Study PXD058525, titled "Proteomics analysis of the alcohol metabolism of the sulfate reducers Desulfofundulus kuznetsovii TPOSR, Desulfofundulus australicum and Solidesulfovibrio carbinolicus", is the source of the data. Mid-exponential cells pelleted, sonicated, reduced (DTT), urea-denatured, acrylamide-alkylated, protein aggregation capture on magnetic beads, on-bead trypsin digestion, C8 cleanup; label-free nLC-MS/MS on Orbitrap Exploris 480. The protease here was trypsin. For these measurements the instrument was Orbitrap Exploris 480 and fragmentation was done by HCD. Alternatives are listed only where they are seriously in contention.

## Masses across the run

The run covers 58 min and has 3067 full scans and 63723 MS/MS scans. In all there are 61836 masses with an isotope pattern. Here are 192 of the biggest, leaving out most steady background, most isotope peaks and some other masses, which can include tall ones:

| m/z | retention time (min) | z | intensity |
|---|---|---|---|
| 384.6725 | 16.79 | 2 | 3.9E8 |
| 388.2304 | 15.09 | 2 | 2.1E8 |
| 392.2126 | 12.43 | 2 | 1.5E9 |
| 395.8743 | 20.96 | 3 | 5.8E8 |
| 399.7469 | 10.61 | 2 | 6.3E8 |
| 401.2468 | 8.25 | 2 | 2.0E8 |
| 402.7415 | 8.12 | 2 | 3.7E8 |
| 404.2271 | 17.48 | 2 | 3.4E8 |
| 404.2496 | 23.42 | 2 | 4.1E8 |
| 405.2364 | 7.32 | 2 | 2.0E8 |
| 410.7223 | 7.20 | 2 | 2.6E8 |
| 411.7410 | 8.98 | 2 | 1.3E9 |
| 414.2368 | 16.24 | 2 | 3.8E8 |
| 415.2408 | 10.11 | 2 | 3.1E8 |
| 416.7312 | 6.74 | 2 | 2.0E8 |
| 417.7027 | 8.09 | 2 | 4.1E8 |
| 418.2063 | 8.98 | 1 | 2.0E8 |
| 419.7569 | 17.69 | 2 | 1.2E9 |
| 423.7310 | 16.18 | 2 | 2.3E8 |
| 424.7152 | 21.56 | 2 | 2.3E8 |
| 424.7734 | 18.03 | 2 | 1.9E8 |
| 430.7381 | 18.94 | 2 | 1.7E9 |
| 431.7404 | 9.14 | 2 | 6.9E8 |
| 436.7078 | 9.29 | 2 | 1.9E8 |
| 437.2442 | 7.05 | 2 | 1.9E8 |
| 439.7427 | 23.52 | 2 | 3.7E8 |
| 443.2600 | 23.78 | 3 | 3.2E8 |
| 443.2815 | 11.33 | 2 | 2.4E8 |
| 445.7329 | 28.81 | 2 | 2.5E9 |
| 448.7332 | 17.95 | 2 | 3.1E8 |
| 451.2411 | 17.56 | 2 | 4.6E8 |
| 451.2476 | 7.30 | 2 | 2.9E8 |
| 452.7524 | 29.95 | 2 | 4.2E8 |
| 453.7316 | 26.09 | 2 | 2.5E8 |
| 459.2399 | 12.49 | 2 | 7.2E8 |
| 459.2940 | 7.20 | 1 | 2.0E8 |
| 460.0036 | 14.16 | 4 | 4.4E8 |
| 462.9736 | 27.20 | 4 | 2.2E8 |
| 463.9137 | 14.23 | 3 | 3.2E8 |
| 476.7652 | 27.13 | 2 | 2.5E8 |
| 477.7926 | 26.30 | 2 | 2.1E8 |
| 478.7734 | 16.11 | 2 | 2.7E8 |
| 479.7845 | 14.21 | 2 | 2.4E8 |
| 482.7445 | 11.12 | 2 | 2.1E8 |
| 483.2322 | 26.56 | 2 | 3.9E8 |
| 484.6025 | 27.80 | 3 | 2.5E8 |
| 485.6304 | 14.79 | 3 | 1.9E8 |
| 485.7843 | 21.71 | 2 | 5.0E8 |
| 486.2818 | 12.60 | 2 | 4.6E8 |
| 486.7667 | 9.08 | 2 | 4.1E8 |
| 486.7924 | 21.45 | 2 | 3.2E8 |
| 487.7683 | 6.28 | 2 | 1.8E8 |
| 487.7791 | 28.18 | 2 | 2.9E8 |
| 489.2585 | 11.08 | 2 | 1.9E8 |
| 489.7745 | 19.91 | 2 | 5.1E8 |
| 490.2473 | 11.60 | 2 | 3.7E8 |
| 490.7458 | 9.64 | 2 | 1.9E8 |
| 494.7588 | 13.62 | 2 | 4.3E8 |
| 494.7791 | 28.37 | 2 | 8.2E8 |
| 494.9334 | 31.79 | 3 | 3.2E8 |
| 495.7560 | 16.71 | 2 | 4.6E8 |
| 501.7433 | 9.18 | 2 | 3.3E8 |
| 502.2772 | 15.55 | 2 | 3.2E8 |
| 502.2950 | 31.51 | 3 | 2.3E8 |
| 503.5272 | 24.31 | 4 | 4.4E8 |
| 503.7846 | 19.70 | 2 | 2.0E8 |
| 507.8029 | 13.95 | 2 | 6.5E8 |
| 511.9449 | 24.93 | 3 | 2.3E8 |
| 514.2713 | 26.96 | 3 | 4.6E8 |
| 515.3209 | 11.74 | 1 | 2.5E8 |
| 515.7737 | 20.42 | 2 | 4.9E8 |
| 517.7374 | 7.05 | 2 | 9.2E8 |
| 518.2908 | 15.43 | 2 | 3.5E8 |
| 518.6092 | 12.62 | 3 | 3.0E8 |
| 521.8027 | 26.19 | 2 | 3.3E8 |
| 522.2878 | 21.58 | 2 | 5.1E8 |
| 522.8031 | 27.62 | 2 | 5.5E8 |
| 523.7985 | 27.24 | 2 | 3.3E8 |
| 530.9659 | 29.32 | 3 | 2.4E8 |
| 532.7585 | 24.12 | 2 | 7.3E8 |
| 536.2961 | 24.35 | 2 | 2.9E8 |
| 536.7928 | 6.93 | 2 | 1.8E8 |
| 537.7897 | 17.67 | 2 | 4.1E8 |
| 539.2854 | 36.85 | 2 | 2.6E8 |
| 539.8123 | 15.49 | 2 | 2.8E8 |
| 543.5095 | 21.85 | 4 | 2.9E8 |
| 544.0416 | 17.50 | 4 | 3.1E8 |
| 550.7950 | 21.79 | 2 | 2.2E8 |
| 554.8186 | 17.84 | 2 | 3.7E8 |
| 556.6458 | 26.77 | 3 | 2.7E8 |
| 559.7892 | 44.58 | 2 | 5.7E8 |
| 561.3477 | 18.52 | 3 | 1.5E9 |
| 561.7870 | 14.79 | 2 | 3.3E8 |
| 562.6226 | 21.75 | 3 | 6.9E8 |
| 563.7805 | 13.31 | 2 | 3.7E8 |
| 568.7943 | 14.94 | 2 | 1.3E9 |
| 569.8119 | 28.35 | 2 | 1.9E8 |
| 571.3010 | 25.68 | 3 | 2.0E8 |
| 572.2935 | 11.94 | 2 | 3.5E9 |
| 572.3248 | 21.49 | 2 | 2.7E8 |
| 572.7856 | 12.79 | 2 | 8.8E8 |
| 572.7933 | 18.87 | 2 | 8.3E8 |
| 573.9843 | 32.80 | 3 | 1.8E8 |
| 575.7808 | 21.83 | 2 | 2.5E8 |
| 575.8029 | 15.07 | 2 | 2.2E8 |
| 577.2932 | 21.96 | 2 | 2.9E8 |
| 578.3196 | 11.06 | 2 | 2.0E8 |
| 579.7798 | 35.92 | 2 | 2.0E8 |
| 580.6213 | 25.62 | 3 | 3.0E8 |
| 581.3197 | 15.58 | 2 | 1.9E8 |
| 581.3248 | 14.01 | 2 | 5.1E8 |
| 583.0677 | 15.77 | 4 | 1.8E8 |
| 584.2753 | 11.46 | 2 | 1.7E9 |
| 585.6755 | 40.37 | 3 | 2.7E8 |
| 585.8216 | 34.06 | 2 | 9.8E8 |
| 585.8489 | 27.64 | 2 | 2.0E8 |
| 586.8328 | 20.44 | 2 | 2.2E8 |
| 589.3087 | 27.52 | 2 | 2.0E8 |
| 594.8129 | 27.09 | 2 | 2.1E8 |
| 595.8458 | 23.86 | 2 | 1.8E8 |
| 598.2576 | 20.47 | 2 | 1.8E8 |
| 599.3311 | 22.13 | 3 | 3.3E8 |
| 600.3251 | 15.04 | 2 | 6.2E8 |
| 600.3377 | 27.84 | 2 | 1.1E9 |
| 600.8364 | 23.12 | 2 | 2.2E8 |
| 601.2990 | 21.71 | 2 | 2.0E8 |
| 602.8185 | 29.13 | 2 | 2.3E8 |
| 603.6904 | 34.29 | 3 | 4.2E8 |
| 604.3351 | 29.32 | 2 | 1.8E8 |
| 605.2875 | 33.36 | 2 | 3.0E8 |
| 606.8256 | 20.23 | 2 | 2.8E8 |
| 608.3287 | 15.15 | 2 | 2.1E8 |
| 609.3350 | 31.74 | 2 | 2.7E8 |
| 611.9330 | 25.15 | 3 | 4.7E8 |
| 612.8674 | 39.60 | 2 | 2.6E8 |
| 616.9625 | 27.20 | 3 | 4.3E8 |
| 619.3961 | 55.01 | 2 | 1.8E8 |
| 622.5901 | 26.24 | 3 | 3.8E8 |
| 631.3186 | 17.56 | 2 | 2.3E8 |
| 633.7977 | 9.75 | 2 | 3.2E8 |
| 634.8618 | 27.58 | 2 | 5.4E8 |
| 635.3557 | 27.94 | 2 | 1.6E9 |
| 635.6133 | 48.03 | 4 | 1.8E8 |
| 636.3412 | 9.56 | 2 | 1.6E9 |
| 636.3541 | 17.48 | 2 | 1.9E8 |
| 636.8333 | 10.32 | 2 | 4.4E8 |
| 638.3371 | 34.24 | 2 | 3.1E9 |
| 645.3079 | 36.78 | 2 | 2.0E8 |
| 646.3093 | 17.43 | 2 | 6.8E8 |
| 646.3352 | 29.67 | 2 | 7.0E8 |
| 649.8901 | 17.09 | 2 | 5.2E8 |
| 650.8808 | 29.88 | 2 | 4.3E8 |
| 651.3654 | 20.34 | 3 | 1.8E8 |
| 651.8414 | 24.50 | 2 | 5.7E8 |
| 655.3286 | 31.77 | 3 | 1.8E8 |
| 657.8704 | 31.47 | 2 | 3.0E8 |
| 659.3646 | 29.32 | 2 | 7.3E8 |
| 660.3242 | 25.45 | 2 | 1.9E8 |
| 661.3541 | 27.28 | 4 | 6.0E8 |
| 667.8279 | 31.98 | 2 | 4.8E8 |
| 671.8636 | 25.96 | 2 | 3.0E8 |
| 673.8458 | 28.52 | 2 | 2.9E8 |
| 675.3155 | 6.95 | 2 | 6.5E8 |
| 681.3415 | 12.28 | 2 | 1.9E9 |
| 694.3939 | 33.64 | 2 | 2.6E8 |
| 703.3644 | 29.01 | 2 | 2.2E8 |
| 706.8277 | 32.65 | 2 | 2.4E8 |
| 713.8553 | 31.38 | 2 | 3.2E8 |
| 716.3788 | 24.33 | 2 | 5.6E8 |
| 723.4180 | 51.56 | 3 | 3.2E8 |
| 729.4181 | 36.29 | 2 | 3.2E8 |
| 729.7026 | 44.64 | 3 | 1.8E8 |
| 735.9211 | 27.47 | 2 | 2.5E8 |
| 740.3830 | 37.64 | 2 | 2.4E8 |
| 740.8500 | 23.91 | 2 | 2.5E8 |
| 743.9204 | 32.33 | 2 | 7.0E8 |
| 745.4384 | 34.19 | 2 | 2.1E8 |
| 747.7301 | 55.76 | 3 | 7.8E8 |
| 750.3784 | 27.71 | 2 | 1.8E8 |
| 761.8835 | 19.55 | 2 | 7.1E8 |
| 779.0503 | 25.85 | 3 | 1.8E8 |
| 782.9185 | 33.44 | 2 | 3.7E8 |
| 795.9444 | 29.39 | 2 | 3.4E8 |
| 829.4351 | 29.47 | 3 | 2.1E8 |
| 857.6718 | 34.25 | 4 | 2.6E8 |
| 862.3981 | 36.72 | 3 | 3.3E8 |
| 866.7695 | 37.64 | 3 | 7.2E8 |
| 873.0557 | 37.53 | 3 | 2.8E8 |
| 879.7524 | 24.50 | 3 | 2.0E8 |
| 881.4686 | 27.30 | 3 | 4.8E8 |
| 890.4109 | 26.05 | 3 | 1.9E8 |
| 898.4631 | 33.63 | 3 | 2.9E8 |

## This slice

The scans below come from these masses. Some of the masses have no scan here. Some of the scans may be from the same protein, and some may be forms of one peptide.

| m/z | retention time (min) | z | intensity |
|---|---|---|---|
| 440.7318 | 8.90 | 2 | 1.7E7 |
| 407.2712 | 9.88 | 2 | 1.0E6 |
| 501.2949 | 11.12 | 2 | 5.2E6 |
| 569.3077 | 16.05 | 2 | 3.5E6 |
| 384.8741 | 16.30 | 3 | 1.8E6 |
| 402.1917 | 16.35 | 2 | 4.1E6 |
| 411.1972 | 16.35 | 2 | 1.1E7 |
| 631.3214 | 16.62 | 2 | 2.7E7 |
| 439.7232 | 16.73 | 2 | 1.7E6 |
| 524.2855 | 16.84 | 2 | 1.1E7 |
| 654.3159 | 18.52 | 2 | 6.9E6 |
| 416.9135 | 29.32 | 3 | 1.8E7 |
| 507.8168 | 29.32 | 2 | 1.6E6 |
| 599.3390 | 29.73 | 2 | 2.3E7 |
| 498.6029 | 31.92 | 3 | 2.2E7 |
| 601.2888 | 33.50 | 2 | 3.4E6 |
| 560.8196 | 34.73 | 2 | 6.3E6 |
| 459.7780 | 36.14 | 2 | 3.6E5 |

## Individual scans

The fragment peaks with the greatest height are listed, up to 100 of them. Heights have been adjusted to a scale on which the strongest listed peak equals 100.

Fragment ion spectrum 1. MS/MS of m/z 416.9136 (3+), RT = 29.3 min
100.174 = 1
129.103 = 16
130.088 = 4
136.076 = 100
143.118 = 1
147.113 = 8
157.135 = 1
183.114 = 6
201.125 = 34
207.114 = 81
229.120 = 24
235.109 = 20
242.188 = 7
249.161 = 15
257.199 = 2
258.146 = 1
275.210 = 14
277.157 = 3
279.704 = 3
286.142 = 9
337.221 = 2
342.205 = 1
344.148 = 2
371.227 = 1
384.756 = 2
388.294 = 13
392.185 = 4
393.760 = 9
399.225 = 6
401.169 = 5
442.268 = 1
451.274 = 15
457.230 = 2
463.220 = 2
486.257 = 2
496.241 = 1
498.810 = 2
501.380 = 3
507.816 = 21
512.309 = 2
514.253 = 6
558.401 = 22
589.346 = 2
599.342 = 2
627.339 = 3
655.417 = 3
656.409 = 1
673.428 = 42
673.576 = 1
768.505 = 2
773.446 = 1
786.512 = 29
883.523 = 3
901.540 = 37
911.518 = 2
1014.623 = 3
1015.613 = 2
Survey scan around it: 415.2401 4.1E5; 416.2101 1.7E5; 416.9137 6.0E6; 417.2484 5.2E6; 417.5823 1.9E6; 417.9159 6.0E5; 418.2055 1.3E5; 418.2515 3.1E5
Putative IDs:
1. AYLDIDGIIKK - 99%
Fragment assignments: [(129.103, "y1-H2O"), (130.088, "y1-NH3"), (136.076, "imm Y"), (147.113, "y1"), (201.125, "internal LD-CO"), (207.114, "a2"), (229.120, "internal LD"), (235.109, "b2"), (242.188, "internal IK"), (249.161, "internal YL-CO"), (257.199, "y2-H2O"), (275.210, "y2"), (277.157, "internal YL"), (279.704, "y5++"), (286.142, "internal IDG"), (337.221, "y6++"), (342.205, "internal LDI"), (344.148, "internal DID"), (384.756, "y7-H2O++"), (388.294, "y3"), (392.185, "internal YLD"), (393.760, "y7++"), (399.225, "internal IDGI"), (401.169, "internal DIDG"), (442.268, "y8-H2O++"), (451.274, "y8++"), (457.230, "internal LDID"), (463.220, "b4"), (498.810, "y9-H2O++"), (501.380, "y4"), (507.816, "y9++"), (558.401, "y5"), (589.346, "y10++"), (655.417, "y6-H2O"), (673.428, "y6"), (768.505, "y7-H2O"), (786.512, "y7"), (883.523, "y8-H2O"), (901.540, "y8"), (1014.623, "y9")]

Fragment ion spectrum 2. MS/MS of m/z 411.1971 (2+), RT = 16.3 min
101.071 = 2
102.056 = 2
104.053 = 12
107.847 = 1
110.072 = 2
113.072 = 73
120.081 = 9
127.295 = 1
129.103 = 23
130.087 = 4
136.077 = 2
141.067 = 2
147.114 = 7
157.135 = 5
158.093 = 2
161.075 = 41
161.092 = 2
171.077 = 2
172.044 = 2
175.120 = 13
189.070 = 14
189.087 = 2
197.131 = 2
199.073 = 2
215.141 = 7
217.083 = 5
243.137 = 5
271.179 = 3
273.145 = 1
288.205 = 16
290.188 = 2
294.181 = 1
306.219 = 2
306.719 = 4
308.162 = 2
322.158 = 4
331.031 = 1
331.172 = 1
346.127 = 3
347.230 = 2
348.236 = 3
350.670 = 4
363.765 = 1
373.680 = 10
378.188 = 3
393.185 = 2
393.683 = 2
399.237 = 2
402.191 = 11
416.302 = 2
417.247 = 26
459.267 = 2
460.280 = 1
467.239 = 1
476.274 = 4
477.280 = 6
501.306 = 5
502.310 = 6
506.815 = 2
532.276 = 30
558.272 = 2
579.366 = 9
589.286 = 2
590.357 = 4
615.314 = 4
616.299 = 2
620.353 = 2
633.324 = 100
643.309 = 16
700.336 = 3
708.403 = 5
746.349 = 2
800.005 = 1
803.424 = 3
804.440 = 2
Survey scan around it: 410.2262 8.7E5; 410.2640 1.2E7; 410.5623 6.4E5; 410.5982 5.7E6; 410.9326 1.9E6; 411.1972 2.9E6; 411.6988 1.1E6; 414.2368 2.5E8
Putative IDs:
1. GMTDELR - 99%
Fragment assignments: [(102.056, "imm E"), (104.053, "imm M"), (158.093, "y1-NH3"), (161.075, "a2"), (175.120, "y1"), (189.070, "b2"), (189.087, "internal TD-CO"), (199.073, "internal TD-H2O"), (215.141, "internal EL-CO"), (217.083, "internal TD"), (243.137, "internal EL"), (271.179, "y2-NH3"), (288.205, "y2"), (308.162, "y5-H2O++"), (346.127, "internal TDE"), (373.680, "y6-H2O++"), (399.237, "y3-H2O"), (402.191, "p-H2O++"), (417.247, "y3"), (532.276, "y4"), (615.314, "y5-H2O"), (616.299, "y5-NH3"), (633.324, "y5"), (746.349, "y6-H2O")]

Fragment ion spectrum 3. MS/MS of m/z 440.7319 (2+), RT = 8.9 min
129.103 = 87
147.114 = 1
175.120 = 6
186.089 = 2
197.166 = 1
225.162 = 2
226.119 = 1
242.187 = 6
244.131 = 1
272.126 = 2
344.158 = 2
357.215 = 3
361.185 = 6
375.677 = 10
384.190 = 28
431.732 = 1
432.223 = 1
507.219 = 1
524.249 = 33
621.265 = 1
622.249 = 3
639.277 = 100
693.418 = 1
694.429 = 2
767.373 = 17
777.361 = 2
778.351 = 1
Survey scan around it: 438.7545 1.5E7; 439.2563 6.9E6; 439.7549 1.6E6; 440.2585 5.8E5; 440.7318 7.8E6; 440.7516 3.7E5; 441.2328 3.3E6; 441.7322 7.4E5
Putative IDs:
1. LKDYGER - 99%
Fragment assignments: [(175.120, "y1"), (225.162, "b2-NH3"), (242.187, "b2"), (244.131, "internal KD"), (344.158, "y3-NH3"), (357.215, "b3"), (361.185, "y3"), (375.677, "y6-NH3++"), (384.190, "y6++"), (432.223, "p-NH3++"), (507.219, "y4-NH3"), (524.249, "y4"), (621.265, "y5-H2O"), (622.249, "y5-NH3"), (639.277, "y5"), (767.373, "y6")]

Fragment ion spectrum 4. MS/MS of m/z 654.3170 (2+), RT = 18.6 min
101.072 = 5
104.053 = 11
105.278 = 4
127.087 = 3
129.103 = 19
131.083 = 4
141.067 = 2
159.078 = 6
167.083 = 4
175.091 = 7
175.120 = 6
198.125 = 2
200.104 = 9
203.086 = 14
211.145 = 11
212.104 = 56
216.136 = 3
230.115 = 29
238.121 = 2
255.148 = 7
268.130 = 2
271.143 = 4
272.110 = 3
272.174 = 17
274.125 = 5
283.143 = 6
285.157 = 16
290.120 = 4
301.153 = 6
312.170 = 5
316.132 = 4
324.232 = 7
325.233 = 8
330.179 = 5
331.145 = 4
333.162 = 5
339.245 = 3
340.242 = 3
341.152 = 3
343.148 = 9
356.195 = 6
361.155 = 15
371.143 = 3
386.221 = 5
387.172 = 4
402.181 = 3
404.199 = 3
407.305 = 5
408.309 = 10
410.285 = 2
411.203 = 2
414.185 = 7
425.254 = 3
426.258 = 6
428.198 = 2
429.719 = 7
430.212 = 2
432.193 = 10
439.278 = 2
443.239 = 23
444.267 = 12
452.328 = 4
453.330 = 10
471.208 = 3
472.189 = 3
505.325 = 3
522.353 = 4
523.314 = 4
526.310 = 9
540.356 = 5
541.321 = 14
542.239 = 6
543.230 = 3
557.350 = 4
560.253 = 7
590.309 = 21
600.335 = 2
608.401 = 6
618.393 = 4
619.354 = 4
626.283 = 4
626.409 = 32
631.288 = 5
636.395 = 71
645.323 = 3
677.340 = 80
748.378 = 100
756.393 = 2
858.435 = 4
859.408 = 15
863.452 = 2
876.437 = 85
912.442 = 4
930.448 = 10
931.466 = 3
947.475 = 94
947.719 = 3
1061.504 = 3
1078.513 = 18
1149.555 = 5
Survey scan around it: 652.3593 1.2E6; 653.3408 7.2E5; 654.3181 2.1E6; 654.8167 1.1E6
Putative IDs:
1. ASAMAQASFGNPR - 99%
Fragment assignments: [(101.072, "imm Q"), (104.053, "imm M"), (131.083, "a2"), (141.067, "b2-H2O"), (159.078, "b2"), (175.091, "internal AM-CO"), (175.120, "y1"), (200.104, "internal AQ"), (203.086, "internal AM"), (212.104, "b3-H2O"), (230.115, "b3"), (255.148, "y2-NH3"), (271.143, "internal AQA"), (272.110, "internal SAM-H2O"), (272.174, "y2"), (274.125, "internal AMA"), (290.120, "internal SAM"), (331.145, "internal MAQ"), (333.162, "a4"), (343.148, "b4-H2O"), (361.155, "b4"), (386.221, "y3"), (402.181, "internal AMAQ"), (404.199, "a5"), (414.185, "b5-H2O"), (429.719, "y8-H2O++"), (430.212, "y8-NH3++"), (432.193, "b5"), (443.239, "y4"), (542.239, "b6-H2O"), (543.230, "b6-NH3"), (560.253, "b6"), (590.309, "y5"), (631.288, "b7"), (677.340, "y6"), (748.378, "y7"), (858.435, "y8-H2O"), (859.408, "y8-NH3"), (876.437, "y8"), (930.448, "y9-NH3"), (947.475, "y9"), (1078.513, "y10"), (1149.555, "y11")]

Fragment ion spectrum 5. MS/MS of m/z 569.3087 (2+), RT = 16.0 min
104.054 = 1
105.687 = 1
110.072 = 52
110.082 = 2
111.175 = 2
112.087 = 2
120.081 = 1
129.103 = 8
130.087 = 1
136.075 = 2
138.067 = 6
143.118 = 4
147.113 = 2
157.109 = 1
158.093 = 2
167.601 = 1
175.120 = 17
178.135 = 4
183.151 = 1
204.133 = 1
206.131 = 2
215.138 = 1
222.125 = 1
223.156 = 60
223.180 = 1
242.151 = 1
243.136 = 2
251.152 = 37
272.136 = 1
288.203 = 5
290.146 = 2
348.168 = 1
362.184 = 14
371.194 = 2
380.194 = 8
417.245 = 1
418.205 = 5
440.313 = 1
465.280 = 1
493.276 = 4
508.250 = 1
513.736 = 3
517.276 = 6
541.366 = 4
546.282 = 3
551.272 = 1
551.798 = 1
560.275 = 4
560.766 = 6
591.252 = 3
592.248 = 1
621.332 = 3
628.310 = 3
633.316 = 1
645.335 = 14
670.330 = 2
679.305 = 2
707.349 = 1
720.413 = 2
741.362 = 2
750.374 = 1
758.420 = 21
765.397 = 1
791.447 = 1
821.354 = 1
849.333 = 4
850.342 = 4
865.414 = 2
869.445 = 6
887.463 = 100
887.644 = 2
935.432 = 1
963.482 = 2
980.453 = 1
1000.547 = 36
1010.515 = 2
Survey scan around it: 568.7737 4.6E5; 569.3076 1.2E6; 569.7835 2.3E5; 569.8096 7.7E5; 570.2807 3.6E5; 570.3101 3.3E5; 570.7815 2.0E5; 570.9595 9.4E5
Putative IDs:
1. HIEIQVAGDR - 99%
Fragment assignments: [(110.072, "imm H"), (112.087, "imm R-NH3"), (157.109, "y1-H2O"), (158.093, "y1-NH3"), (175.120, "y1"), (215.138, "internal IE-CO"), (223.156, "a2"), (242.151, "internal IQ"), (243.136, "internal IE"), (251.152, "b2"), (272.136, "y2-H2O"), (290.146, "y2"), (362.184, "b3-H2O"), (371.194, "y7-NH3++"), (380.194, "b3"), (418.205, "y4"), (493.276, "b4"), (517.276, "y5"), (621.332, "b5"), (628.310, "y6-NH3"), (645.335, "y6"), (720.413, "b6"), (758.420, "y7"), (791.447, "b7"), (869.445, "y8-H2O"), (887.463, "y8"), (963.482, "b9"), (1000.547, "y9")]

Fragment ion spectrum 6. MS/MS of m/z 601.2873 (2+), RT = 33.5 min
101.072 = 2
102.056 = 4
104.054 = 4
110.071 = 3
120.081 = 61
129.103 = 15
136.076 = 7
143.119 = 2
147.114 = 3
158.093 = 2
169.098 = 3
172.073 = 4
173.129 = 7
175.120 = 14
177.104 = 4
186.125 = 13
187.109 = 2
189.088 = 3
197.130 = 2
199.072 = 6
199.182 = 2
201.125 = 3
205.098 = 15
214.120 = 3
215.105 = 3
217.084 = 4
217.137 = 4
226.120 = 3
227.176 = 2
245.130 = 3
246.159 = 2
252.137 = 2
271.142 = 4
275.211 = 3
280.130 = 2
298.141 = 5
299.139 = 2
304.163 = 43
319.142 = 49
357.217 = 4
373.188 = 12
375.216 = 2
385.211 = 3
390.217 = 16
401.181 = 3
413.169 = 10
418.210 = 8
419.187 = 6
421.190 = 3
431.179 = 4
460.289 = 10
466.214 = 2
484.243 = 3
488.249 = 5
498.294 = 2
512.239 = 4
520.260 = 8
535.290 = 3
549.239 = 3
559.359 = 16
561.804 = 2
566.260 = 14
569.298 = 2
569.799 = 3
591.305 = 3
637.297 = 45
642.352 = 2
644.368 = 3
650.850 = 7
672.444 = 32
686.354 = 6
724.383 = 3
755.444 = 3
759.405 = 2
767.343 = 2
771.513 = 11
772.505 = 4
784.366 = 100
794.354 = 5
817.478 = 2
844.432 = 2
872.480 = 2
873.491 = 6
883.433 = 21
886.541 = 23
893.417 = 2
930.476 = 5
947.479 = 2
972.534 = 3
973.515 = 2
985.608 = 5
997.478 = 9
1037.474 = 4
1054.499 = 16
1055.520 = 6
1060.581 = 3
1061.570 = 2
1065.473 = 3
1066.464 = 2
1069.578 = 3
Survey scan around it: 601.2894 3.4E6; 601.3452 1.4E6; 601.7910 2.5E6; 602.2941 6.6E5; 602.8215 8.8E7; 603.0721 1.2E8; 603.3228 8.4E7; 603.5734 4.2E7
Putative IDs:
1. FGNVFAFDER - 99%
Fragment assignments: [(102.056, "imm E"), (120.081, "imm F"), (158.093, "y1-NH3"), (172.073, "internal GN"), (175.120, "y1"), (177.104, "a2"), (186.125, "internal NV-CO"), (205.098, "b2"), (214.120, "internal NV"), (271.142, "internal GNV"), (304.163, "y2"), (319.142, "b3"), (390.217, "a4"), (401.181, "b4-NH3"), (418.210, "b4"), (419.187, "y3"), (566.260, "y4"), (637.297, "y5"), (767.343, "y6-NH3"), (784.366, "y6"), (883.433, "y7"), (997.478, "y8"), (1037.474, "y9-NH3"), (1054.499, "y9")]
Likely also present: ESVDVLVTALR, 2+, precursor 601.35. Ions: b2 217.084, b4 431.179, y4 460.289, y5 559.359, y6 672.444, y7 771.513, y8 886.541, y9 985.608

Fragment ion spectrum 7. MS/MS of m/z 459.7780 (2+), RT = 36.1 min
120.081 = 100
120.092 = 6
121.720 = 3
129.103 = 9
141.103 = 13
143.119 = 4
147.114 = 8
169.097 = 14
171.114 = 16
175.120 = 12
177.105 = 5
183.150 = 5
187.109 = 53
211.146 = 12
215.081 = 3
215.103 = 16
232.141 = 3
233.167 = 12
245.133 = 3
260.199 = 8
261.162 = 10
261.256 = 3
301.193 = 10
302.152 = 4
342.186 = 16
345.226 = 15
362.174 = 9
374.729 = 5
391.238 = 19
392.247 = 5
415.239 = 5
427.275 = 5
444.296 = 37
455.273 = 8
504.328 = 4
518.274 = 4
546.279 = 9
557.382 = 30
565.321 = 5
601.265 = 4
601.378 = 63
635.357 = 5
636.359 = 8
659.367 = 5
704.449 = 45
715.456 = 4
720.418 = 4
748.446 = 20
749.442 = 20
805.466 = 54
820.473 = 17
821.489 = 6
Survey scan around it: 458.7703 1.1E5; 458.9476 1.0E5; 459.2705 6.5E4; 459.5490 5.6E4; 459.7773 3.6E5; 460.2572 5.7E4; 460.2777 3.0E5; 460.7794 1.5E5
Putative IDs:
1. IGFPIMLK - 99%
Fragment assignments: [(120.081, "imm F"), (129.103, "y1-H2O"), (143.119, "a2"), (147.114, "y1"), (171.114, "b2"), (183.150, "internal PI-CO"), (211.146, "internal PI"), (245.133, "internal IM"), (260.199, "y2"), (301.193, "y5++"), (302.152, "internal GFP"), (342.186, "internal PIM"), (374.729, "y6++"), (391.238, "y3"), (415.239, "b4"), (455.273, "internal PIML"), (504.328, "y4"), (601.378, "y5"), (659.367, "b6"), (748.446, "y6"), (805.466, "y7")]

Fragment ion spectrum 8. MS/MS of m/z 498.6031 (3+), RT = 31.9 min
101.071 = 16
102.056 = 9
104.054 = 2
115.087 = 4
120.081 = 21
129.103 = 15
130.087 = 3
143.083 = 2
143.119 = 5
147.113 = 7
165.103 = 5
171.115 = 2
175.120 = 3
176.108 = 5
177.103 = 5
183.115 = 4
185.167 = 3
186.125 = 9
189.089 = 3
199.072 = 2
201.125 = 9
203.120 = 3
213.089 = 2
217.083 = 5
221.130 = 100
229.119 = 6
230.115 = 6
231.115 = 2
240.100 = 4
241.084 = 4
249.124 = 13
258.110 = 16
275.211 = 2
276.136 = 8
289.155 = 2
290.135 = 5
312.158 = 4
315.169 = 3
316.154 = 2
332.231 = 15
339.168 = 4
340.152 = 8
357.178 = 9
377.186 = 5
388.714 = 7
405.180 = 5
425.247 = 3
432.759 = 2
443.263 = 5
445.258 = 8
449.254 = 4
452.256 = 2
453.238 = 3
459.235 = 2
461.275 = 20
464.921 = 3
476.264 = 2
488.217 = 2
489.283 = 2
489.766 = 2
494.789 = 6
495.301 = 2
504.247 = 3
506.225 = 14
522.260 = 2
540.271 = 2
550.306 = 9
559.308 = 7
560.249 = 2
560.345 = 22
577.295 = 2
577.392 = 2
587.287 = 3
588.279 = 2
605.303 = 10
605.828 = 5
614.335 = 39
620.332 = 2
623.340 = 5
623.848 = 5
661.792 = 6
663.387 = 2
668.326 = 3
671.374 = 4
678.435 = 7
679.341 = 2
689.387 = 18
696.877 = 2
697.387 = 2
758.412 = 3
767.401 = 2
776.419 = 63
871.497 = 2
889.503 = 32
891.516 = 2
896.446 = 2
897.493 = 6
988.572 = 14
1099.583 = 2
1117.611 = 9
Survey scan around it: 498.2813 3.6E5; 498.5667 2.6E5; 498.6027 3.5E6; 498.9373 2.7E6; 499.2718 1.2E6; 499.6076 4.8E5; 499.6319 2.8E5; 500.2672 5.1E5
Putative IDs:
1. TFQEVLSEVEGKK - 99%
Fragment assignments: [(101.071, "imm Q"), (102.056, "imm E"), (120.081, "imm F"), (129.103, "y1-H2O"), (130.087, "y1-NH3"), (147.113, "y1"), (183.115, "internal LS-H2O"), (186.125, "internal GK"), (189.089, "internal SE-CO"), (199.072, "internal SE-H2O"), (201.125, "internal LS"), (217.083, "internal SE"), (221.130, "a2"), (229.119, "internal EV"), (230.115, "internal QE-CO"), (231.115, "b2-H2O"), (240.100, "internal QE-H2O"), (249.124, "b2"), (258.110, "internal QE"), (275.211, "y2"), (276.136, "internal FQ"), (315.169, "internal EGK"), (316.154, "internal SEV"), (332.231, "y3"), (339.168, "internal QEV-H2O"), (357.178, "internal QEV"), (377.186, "b3"), (388.714, "y7++"), (405.180, "internal FQE"), (443.263, "y4-H2O"), (445.258, "y8++"), (461.275, "y4"), (464.921, "y12+++"), (488.217, "b4-H2O"), (494.789, "y9++"), (504.247, "internal FQEV"), (506.225, "b4"), (550.306, "y10-H2O++"), (559.308, "y10++"), (560.345, "y5"), (587.287, "b5-H2O"), (605.303, "b5"), (614.335, "y11-H2O++"), (623.340, "y11++"), (671.374, "y6-H2O"), (689.387, "y6"), (696.877, "y12++"), (758.412, "y7-H2O"), (776.419, "y7"), (871.497, "y8-H2O"), (889.503, "y8"), (988.572, "y9"), (1117.611, "y10")]

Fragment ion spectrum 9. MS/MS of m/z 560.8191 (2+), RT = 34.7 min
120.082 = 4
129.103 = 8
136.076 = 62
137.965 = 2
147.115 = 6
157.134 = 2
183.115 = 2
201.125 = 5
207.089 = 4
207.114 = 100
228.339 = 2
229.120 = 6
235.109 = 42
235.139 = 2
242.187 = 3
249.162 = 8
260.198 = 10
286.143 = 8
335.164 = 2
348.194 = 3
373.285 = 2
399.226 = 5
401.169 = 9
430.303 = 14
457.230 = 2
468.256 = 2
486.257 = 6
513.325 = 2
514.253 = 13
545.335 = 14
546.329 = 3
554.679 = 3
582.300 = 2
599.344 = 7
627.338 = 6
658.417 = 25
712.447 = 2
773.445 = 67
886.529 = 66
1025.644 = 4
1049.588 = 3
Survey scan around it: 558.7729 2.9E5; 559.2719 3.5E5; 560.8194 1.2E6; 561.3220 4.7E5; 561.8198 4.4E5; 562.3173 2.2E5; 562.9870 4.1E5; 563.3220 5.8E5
Against scan 1, the neutral mass is about 128.10 Da lighter. Recurring here: scan 1's b2 and y1. Shifted by that mass: that scan's y3 to 260.198 (y2 here), y4 to 373.285 (y3 here), y5 to 430.303 (y4 here), y6 to 545.335 (y5 here), y7 to 658.417 (y6 here).
Putative IDs:
1. AYLDIDGIIK - 99%
Fragment assignments: [(129.103, "y1-H2O"), (136.076, "imm Y"), (147.115, "y1"), (201.125, "internal LD-CO"), (207.114, "a2"), (229.120, "internal LD"), (235.109, "b2"), (242.187, "y2-H2O"), (260.198, "y2"), (286.143, "internal IDG"), (348.194, "b3"), (373.285, "y3"), (399.226, "internal IDGI"), (401.169, "internal DIDG"), (430.303, "y4"), (457.230, "internal LDID"), (545.335, "y5"), (658.417, "y6"), (773.445, "y7"), (886.529, "y8"), (1049.588, "y9")]

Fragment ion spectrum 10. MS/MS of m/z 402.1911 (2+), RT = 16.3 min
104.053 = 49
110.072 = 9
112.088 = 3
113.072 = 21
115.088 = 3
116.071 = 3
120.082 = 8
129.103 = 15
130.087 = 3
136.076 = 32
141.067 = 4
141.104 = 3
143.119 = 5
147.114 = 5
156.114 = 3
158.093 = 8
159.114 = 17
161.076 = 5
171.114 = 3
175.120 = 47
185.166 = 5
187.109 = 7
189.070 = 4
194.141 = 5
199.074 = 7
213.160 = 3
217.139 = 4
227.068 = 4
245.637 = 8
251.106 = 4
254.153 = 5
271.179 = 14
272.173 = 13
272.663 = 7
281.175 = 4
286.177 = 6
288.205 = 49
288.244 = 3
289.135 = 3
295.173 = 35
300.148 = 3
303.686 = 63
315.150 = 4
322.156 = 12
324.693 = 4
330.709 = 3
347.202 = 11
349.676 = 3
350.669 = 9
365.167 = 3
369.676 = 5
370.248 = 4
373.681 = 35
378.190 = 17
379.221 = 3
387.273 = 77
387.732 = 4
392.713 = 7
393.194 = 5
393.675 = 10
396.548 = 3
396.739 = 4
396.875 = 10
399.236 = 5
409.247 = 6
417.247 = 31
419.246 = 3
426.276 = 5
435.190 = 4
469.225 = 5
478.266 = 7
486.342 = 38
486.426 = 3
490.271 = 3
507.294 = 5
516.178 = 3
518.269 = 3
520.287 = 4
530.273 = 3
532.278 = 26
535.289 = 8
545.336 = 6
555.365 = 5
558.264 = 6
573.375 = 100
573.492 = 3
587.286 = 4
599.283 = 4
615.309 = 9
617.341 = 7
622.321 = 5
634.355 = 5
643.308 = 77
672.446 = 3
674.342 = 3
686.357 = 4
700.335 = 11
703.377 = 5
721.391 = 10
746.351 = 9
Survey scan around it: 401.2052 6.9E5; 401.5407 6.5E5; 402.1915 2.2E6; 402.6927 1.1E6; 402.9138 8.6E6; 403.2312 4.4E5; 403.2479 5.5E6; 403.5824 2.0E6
Relative to scan 2, the neutral mass is about 18.01 Da lighter. Recurring here: scan 2's b2, y1, y2, y3 and y4. Moved by the same mass: scan 2's y5 to 615.309.
Putative IDs:
1. GMT(-h2o)DELR - 90%
Fragment assignments: [(104.053, "imm M"), (112.088, "imm R-NH3"), (158.093, "y1-NH3"), (161.076, "a2"), (175.120, "y1"), (189.070, "b2"), (271.179, "y2-NH3"), (288.205, "y2"), (365.167, "y6-NH3++"), (373.681, "y6++"), (393.675, "p-NH3++"), (399.236, "y3-H2O"), (417.247, "y3"), (516.178, "b5"), (532.278, "y4"), (615.309, "y5"), (746.351, "y6")]

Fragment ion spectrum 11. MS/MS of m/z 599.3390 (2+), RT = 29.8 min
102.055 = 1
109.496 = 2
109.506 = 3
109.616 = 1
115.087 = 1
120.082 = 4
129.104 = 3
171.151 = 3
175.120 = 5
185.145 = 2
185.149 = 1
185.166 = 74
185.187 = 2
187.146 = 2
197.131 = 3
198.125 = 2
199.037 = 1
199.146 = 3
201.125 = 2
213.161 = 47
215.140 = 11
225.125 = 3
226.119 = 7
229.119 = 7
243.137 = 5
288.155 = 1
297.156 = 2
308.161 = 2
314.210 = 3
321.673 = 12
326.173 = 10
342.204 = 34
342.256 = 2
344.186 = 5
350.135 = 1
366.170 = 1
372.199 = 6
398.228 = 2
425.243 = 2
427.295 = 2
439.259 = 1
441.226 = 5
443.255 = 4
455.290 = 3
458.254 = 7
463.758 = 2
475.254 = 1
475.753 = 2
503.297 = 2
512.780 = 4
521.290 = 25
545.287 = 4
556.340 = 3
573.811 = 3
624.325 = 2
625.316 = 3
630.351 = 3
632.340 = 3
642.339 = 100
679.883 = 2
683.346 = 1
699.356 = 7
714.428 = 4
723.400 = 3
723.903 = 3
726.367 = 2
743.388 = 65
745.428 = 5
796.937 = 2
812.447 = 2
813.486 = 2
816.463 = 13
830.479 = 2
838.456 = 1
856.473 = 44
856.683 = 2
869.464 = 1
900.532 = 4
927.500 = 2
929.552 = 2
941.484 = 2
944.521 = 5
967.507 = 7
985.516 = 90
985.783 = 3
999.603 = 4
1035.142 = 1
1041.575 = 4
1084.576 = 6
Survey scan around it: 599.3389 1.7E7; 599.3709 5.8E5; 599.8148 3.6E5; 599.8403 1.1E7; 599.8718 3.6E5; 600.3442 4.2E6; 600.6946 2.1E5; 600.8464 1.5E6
Putative IDs:
1. LVEITPSPWR - 99%
Fragment assignments: [(102.055, "imm E"), (175.120, "y1"), (185.166, "a2"), (187.146, "internal IT-CO"), (197.131, "internal IT-H2O"), (201.125, "internal VE-CO"), (213.161, "b2"), (215.140, "internal IT"), (225.125, "internal EI-H2O"), (229.119, "internal VE"), (243.137, "internal EI"), (314.210, "a3"), (321.673, "y5++"), (326.173, "internal EIT-H2O"), (342.204, "b3"), (344.186, "internal EIT"), (372.199, "y6++"), (427.295, "a4"), (441.226, "y3-NH3"), (443.255, "internal VEIT"), (455.290, "b4"), (458.254, "y3"), (545.287, "y4"), (556.340, "b5"), (624.325, "y5-H2O"), (625.316, "y5-NH3"), (642.339, "y5"), (726.367, "y6-NH3"), (743.388, "y6"), (838.456, "y7-H2O"), (856.473, "y7"), (967.507, "y8-H2O"), (985.516, "y8"), (1084.576, "y9")]

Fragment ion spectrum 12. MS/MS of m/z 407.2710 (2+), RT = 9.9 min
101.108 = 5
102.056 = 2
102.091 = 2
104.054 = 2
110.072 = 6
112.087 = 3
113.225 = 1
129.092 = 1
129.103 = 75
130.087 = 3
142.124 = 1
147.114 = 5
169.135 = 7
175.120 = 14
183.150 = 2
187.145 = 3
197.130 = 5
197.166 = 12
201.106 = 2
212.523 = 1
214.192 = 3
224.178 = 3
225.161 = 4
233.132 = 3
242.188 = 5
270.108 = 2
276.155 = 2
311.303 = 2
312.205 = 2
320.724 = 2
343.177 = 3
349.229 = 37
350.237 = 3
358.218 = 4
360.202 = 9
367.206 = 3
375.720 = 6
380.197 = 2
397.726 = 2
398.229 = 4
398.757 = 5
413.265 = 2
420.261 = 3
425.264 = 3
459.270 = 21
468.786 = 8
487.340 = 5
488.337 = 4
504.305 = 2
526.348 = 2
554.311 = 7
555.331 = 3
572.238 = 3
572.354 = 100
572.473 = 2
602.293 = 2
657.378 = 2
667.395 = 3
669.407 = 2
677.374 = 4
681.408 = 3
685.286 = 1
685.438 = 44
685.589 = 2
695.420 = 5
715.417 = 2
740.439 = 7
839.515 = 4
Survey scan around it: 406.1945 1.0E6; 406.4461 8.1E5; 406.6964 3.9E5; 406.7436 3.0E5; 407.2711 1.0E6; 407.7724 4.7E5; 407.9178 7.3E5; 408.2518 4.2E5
Putative IDs:
1. KILVANR - 99%
Fragment assignments: [(101.108, "a1"), (112.087, "imm R-NH3"), (175.120, "y1"), (214.192, "a2"), (224.178, "b2-H2O"), (225.161, "b2-NH3"), (242.188, "b2"), (343.177, "y3-NH3"), (360.202, "y3"), (398.757, "p-NH3++"), (459.270, "y4"), (555.331, "y5-NH3"), (572.354, "y5"), (685.438, "y6")]

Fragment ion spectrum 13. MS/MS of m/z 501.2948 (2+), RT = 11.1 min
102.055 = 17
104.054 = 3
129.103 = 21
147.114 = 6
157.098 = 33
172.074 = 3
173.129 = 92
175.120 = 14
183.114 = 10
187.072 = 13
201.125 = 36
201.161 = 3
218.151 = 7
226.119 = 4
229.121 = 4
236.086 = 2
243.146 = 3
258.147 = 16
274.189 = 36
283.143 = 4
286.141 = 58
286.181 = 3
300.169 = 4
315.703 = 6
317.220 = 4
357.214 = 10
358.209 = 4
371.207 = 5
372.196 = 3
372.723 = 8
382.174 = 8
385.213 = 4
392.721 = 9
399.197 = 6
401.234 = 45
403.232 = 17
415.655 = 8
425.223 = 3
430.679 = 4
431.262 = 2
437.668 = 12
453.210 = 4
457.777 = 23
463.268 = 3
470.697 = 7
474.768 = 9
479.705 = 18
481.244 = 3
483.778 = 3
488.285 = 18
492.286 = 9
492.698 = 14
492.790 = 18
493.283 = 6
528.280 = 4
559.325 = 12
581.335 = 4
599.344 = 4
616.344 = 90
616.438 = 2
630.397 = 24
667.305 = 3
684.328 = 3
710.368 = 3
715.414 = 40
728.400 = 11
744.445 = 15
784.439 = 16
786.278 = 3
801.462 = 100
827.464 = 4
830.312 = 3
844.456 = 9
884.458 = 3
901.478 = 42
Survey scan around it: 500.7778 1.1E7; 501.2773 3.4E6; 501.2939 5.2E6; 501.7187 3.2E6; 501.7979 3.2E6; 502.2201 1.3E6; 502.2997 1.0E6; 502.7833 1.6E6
Putative IDs:
1. SLGNKVEVR - 99%
Fragment assignments: [(102.055, "imm E"), (172.074, "internal GN"), (173.129, "a2"), (175.120, "y1"), (183.114, "b2-H2O"), (201.125, "b2"), (229.121, "internal VE"), (243.146, "internal NK"), (258.147, "b3"), (274.189, "y2"), (300.169, "internal GNK"), (315.703, "y5++"), (357.214, "internal KVE"), (372.723, "y6++"), (392.721, "y7-NH3++"), (401.234, "y7++"), (403.232, "y3"), (457.777, "y8++"), (492.286, "p-H2O++"), (630.397, "y5"), (728.400, "b7"), (744.445, "y6"), (784.439, "y7-NH3"), (801.462, "y7"), (827.464, "b8")]
Likely also present: VGEVGAGNVAK, 2+, precursor 500.78. Ions: y1 147.114, b2 157.098, y2 218.151, b3 286.141, y3 317.220, b4 385.213, y4 431.262, y5 488.285, y6 559.325, y7 616.344, y8 715.414, y9 844.456, y10 901.478

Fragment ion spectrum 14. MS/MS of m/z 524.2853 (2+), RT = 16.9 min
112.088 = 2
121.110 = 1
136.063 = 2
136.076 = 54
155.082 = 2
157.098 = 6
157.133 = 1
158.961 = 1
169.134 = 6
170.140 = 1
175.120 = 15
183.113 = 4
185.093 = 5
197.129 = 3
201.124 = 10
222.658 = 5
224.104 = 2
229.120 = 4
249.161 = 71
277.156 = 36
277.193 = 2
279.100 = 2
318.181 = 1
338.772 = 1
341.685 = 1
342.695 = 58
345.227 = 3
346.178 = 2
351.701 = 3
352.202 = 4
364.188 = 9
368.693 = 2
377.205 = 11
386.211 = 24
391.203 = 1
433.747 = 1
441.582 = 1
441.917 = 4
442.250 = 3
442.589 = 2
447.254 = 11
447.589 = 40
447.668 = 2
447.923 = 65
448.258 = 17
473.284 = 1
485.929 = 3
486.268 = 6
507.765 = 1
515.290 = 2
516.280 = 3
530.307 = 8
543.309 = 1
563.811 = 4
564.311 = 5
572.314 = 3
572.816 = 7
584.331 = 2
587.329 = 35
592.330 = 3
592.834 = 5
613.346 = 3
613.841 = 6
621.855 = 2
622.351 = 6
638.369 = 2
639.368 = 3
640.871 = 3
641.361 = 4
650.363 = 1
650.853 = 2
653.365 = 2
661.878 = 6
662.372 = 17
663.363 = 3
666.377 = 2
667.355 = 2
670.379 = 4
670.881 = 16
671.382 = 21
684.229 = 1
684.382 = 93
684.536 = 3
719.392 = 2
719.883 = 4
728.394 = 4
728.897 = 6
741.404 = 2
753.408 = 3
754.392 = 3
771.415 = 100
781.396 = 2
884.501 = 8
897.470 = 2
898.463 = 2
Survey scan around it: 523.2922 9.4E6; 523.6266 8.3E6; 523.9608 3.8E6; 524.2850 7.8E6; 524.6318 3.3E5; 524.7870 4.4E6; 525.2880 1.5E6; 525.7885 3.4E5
Putative IDs:
1. YLSPGGQGIR - 99%
Fragment assignments: [(112.088, "imm R-NH3"), (136.076, "imm Y"), (155.082, "internal PG"), (157.098, "internal SP-CO"), (175.120, "y1"), (183.113, "internal LS-H2O"), (185.093, "internal SP"), (201.124, "internal LS"), (249.161, "a2"), (277.156, "b2"), (342.695, "y7++"), (345.227, "y3"), (346.178, "b3-H2O"), (364.188, "b3"), (377.205, "y8-H2O++"), (386.211, "y8++"), (433.747, "y9-H2O++"), (473.284, "y4"), (530.307, "y5"), (587.329, "y6"), (667.355, "y7-NH3"), (684.382, "y7"), (753.408, "y8-H2O"), (754.392, "y8-NH3"), (771.415, "y8"), (884.501, "y9")]

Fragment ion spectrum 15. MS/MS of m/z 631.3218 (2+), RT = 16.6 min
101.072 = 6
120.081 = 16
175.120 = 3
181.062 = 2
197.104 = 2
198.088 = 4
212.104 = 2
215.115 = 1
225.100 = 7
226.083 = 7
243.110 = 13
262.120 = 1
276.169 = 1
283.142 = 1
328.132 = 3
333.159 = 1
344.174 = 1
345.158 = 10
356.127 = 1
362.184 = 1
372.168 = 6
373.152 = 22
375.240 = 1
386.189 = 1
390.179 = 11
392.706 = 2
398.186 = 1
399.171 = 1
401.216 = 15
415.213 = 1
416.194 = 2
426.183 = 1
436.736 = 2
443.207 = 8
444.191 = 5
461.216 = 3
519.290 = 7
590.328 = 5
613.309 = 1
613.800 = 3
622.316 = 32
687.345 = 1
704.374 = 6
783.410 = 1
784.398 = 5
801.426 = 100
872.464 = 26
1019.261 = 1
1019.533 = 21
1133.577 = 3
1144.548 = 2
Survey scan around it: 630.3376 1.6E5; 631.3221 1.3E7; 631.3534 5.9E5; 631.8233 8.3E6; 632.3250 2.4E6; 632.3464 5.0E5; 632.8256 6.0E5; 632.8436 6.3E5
Putative IDs:
1. QNFAPNAGSVTR - 99%
Fragment assignments: [(101.072, "a1"), (120.081, "imm F"), (175.120, "y1"), (212.104, "internal PN"), (215.115, "a2"), (225.100, "b2-H2O"), (226.083, "b2-NH3"), (243.110, "b2"), (262.120, "internal NF"), (276.169, "y2"), (283.142, "internal APN"), (333.159, "internal NFA"), (344.174, "y7-NH3++"), (362.184, "a3"), (372.168, "b3-H2O"), (373.152, "b3-NH3"), (375.240, "y3"), (390.179, "b3"), (392.706, "y8-NH3++"), (401.216, "y8++"), (436.736, "y9++"), (443.207, "b4-H2O"), (444.191, "b4-NH3"), (461.216, "b4"), (519.290, "y5"), (590.328, "y6"), (622.316, "p-H2O++"), (687.345, "y7-NH3"), (704.374, "y7"), (783.410, "y8-H2O"), (784.398, "y8-NH3"), (801.426, "y8"), (872.464, "y9"), (1019.533, "y10"), (1133.577, "y11")]

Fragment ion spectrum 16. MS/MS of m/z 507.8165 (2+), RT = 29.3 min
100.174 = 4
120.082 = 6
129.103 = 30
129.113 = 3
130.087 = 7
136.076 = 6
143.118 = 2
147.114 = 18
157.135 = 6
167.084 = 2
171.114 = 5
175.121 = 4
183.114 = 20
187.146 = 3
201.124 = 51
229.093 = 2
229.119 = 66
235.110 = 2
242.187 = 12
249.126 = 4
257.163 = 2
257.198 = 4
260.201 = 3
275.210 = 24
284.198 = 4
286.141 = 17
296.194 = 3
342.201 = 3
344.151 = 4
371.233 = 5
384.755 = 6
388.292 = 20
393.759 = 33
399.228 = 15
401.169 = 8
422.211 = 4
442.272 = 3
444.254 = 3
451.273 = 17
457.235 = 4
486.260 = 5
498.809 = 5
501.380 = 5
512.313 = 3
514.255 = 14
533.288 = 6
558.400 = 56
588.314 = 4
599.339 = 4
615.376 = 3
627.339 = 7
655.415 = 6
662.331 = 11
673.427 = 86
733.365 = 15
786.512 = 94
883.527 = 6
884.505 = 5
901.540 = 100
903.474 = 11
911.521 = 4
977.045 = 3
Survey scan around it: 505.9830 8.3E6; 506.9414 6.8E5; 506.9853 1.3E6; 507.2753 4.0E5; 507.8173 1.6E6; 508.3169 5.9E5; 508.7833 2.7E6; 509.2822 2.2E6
Against scan 1, this peptide measures about 234.10 Da lighter. The two peak together, so the shorter may have broken off the longer in the ion source. Recurring here: scan 1's y3, y4, y5, y6, y7, y7++, y8 and y8++. Shifted by that mass: that scan's b4 to 229.119 (b2 here).
Putative IDs:
1. LDIDGIIKK - 99%
Fragment assignments: [(129.103, "y1-H2O"), (130.087, "y1-NH3"), (143.118, "internal GI-CO"), (147.114, "y1"), (171.114, "internal GI"), (201.124, "a2"), (229.119, "b2"), (242.187, "internal IK"), (257.198, "y2-H2O"), (275.210, "y2"), (284.198, "internal GII"), (286.141, "internal IDG"), (342.201, "b3"), (384.755, "y7-H2O++"), (388.292, "y3"), (393.759, "y7++"), (399.228, "internal IDGI"), (401.169, "internal DIDG"), (442.272, "y8-H2O++"), (451.273, "y8++"), (457.235, "b4"), (486.260, "a5"), (498.809, "p-H2O++"), (501.380, "y4"), (514.255, "b5"), (558.400, "y5"), (599.339, "a6"), (627.339, "b6"), (655.415, "y6-H2O"), (673.427, "y6"), (786.512, "y7"), (883.527, "y8-H2O"), (884.505, "y8-NH3"), (901.540, "y8")]

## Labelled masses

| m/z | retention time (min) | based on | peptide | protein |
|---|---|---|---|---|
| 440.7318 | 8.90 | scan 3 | LKDYGER | Pyruvate carboxylase (A0A4P6HN69) |
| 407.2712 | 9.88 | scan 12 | KILVANR | Pyruvate carboxylase (A0A4P6HN69) |
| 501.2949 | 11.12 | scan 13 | SLGNKVEVR | Pyruvate carboxylase (A0A4P6HN69) |
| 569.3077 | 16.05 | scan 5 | HIEIQVAGDR | Pyruvate carboxylase (A0A4P6HN69) |
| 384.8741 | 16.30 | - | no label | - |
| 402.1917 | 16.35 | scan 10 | GMT(-h2o)DELR | Pyruvate carboxylase (A0A4P6HN69) |
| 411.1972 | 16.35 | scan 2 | GMTDELR | Pyruvate carboxylase (A0A4P6HN69) |
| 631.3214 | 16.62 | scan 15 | QNFAPNAGSVTR | Pyruvate carboxylase (A0A4P6HN69) |
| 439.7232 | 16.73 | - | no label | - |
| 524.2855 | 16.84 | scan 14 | YLSPGGQGIR | Pyruvate carboxylase (A0A4P6HN69) |
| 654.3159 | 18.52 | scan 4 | ASAMAQASFGNPR | Pyruvate carboxylase (A0A4P6HN69) |
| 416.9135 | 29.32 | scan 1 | AYLDIDGIIKK | Pyruvate carboxylase (A0A4P6HN69) |
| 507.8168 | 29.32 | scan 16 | LDIDGIIKK | Pyruvate carboxylase (A0A4P6HN69) |
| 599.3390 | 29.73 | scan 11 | LVEITPSPWR | Pyruvate carboxylase (A0A4P6HN69) |
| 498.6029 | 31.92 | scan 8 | TFQEVLSEVEGKK | Pyruvate carboxylase (A0A4P6HN69) |
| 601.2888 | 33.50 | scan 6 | FGNVFAFDER | Pyruvate carboxylase (A0A4P6HN69) |
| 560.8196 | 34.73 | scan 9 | AYLDIDGIIK | Pyruvate carboxylase (A0A4P6HN69) |
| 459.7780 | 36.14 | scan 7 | IGFPIMLK | Pyruvate carboxylase (A0A4P6HN69) |

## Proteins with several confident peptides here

- Scans 1, 2, 3, 4, 5, 6, 7, 8, 9, 10, 11, 12, 13, 14, 15 and 16: 15 peptides of Pyruvate carboxylase (C3Y92_12890, A0A4P6HN69, Solidesulfovibrio carbinolicus). These scans cover residues 5-23, 71-81, 124-132, 162-169, 195-207, 219-238, 249-265, 268-274 and 359-380 of its 1231 residues.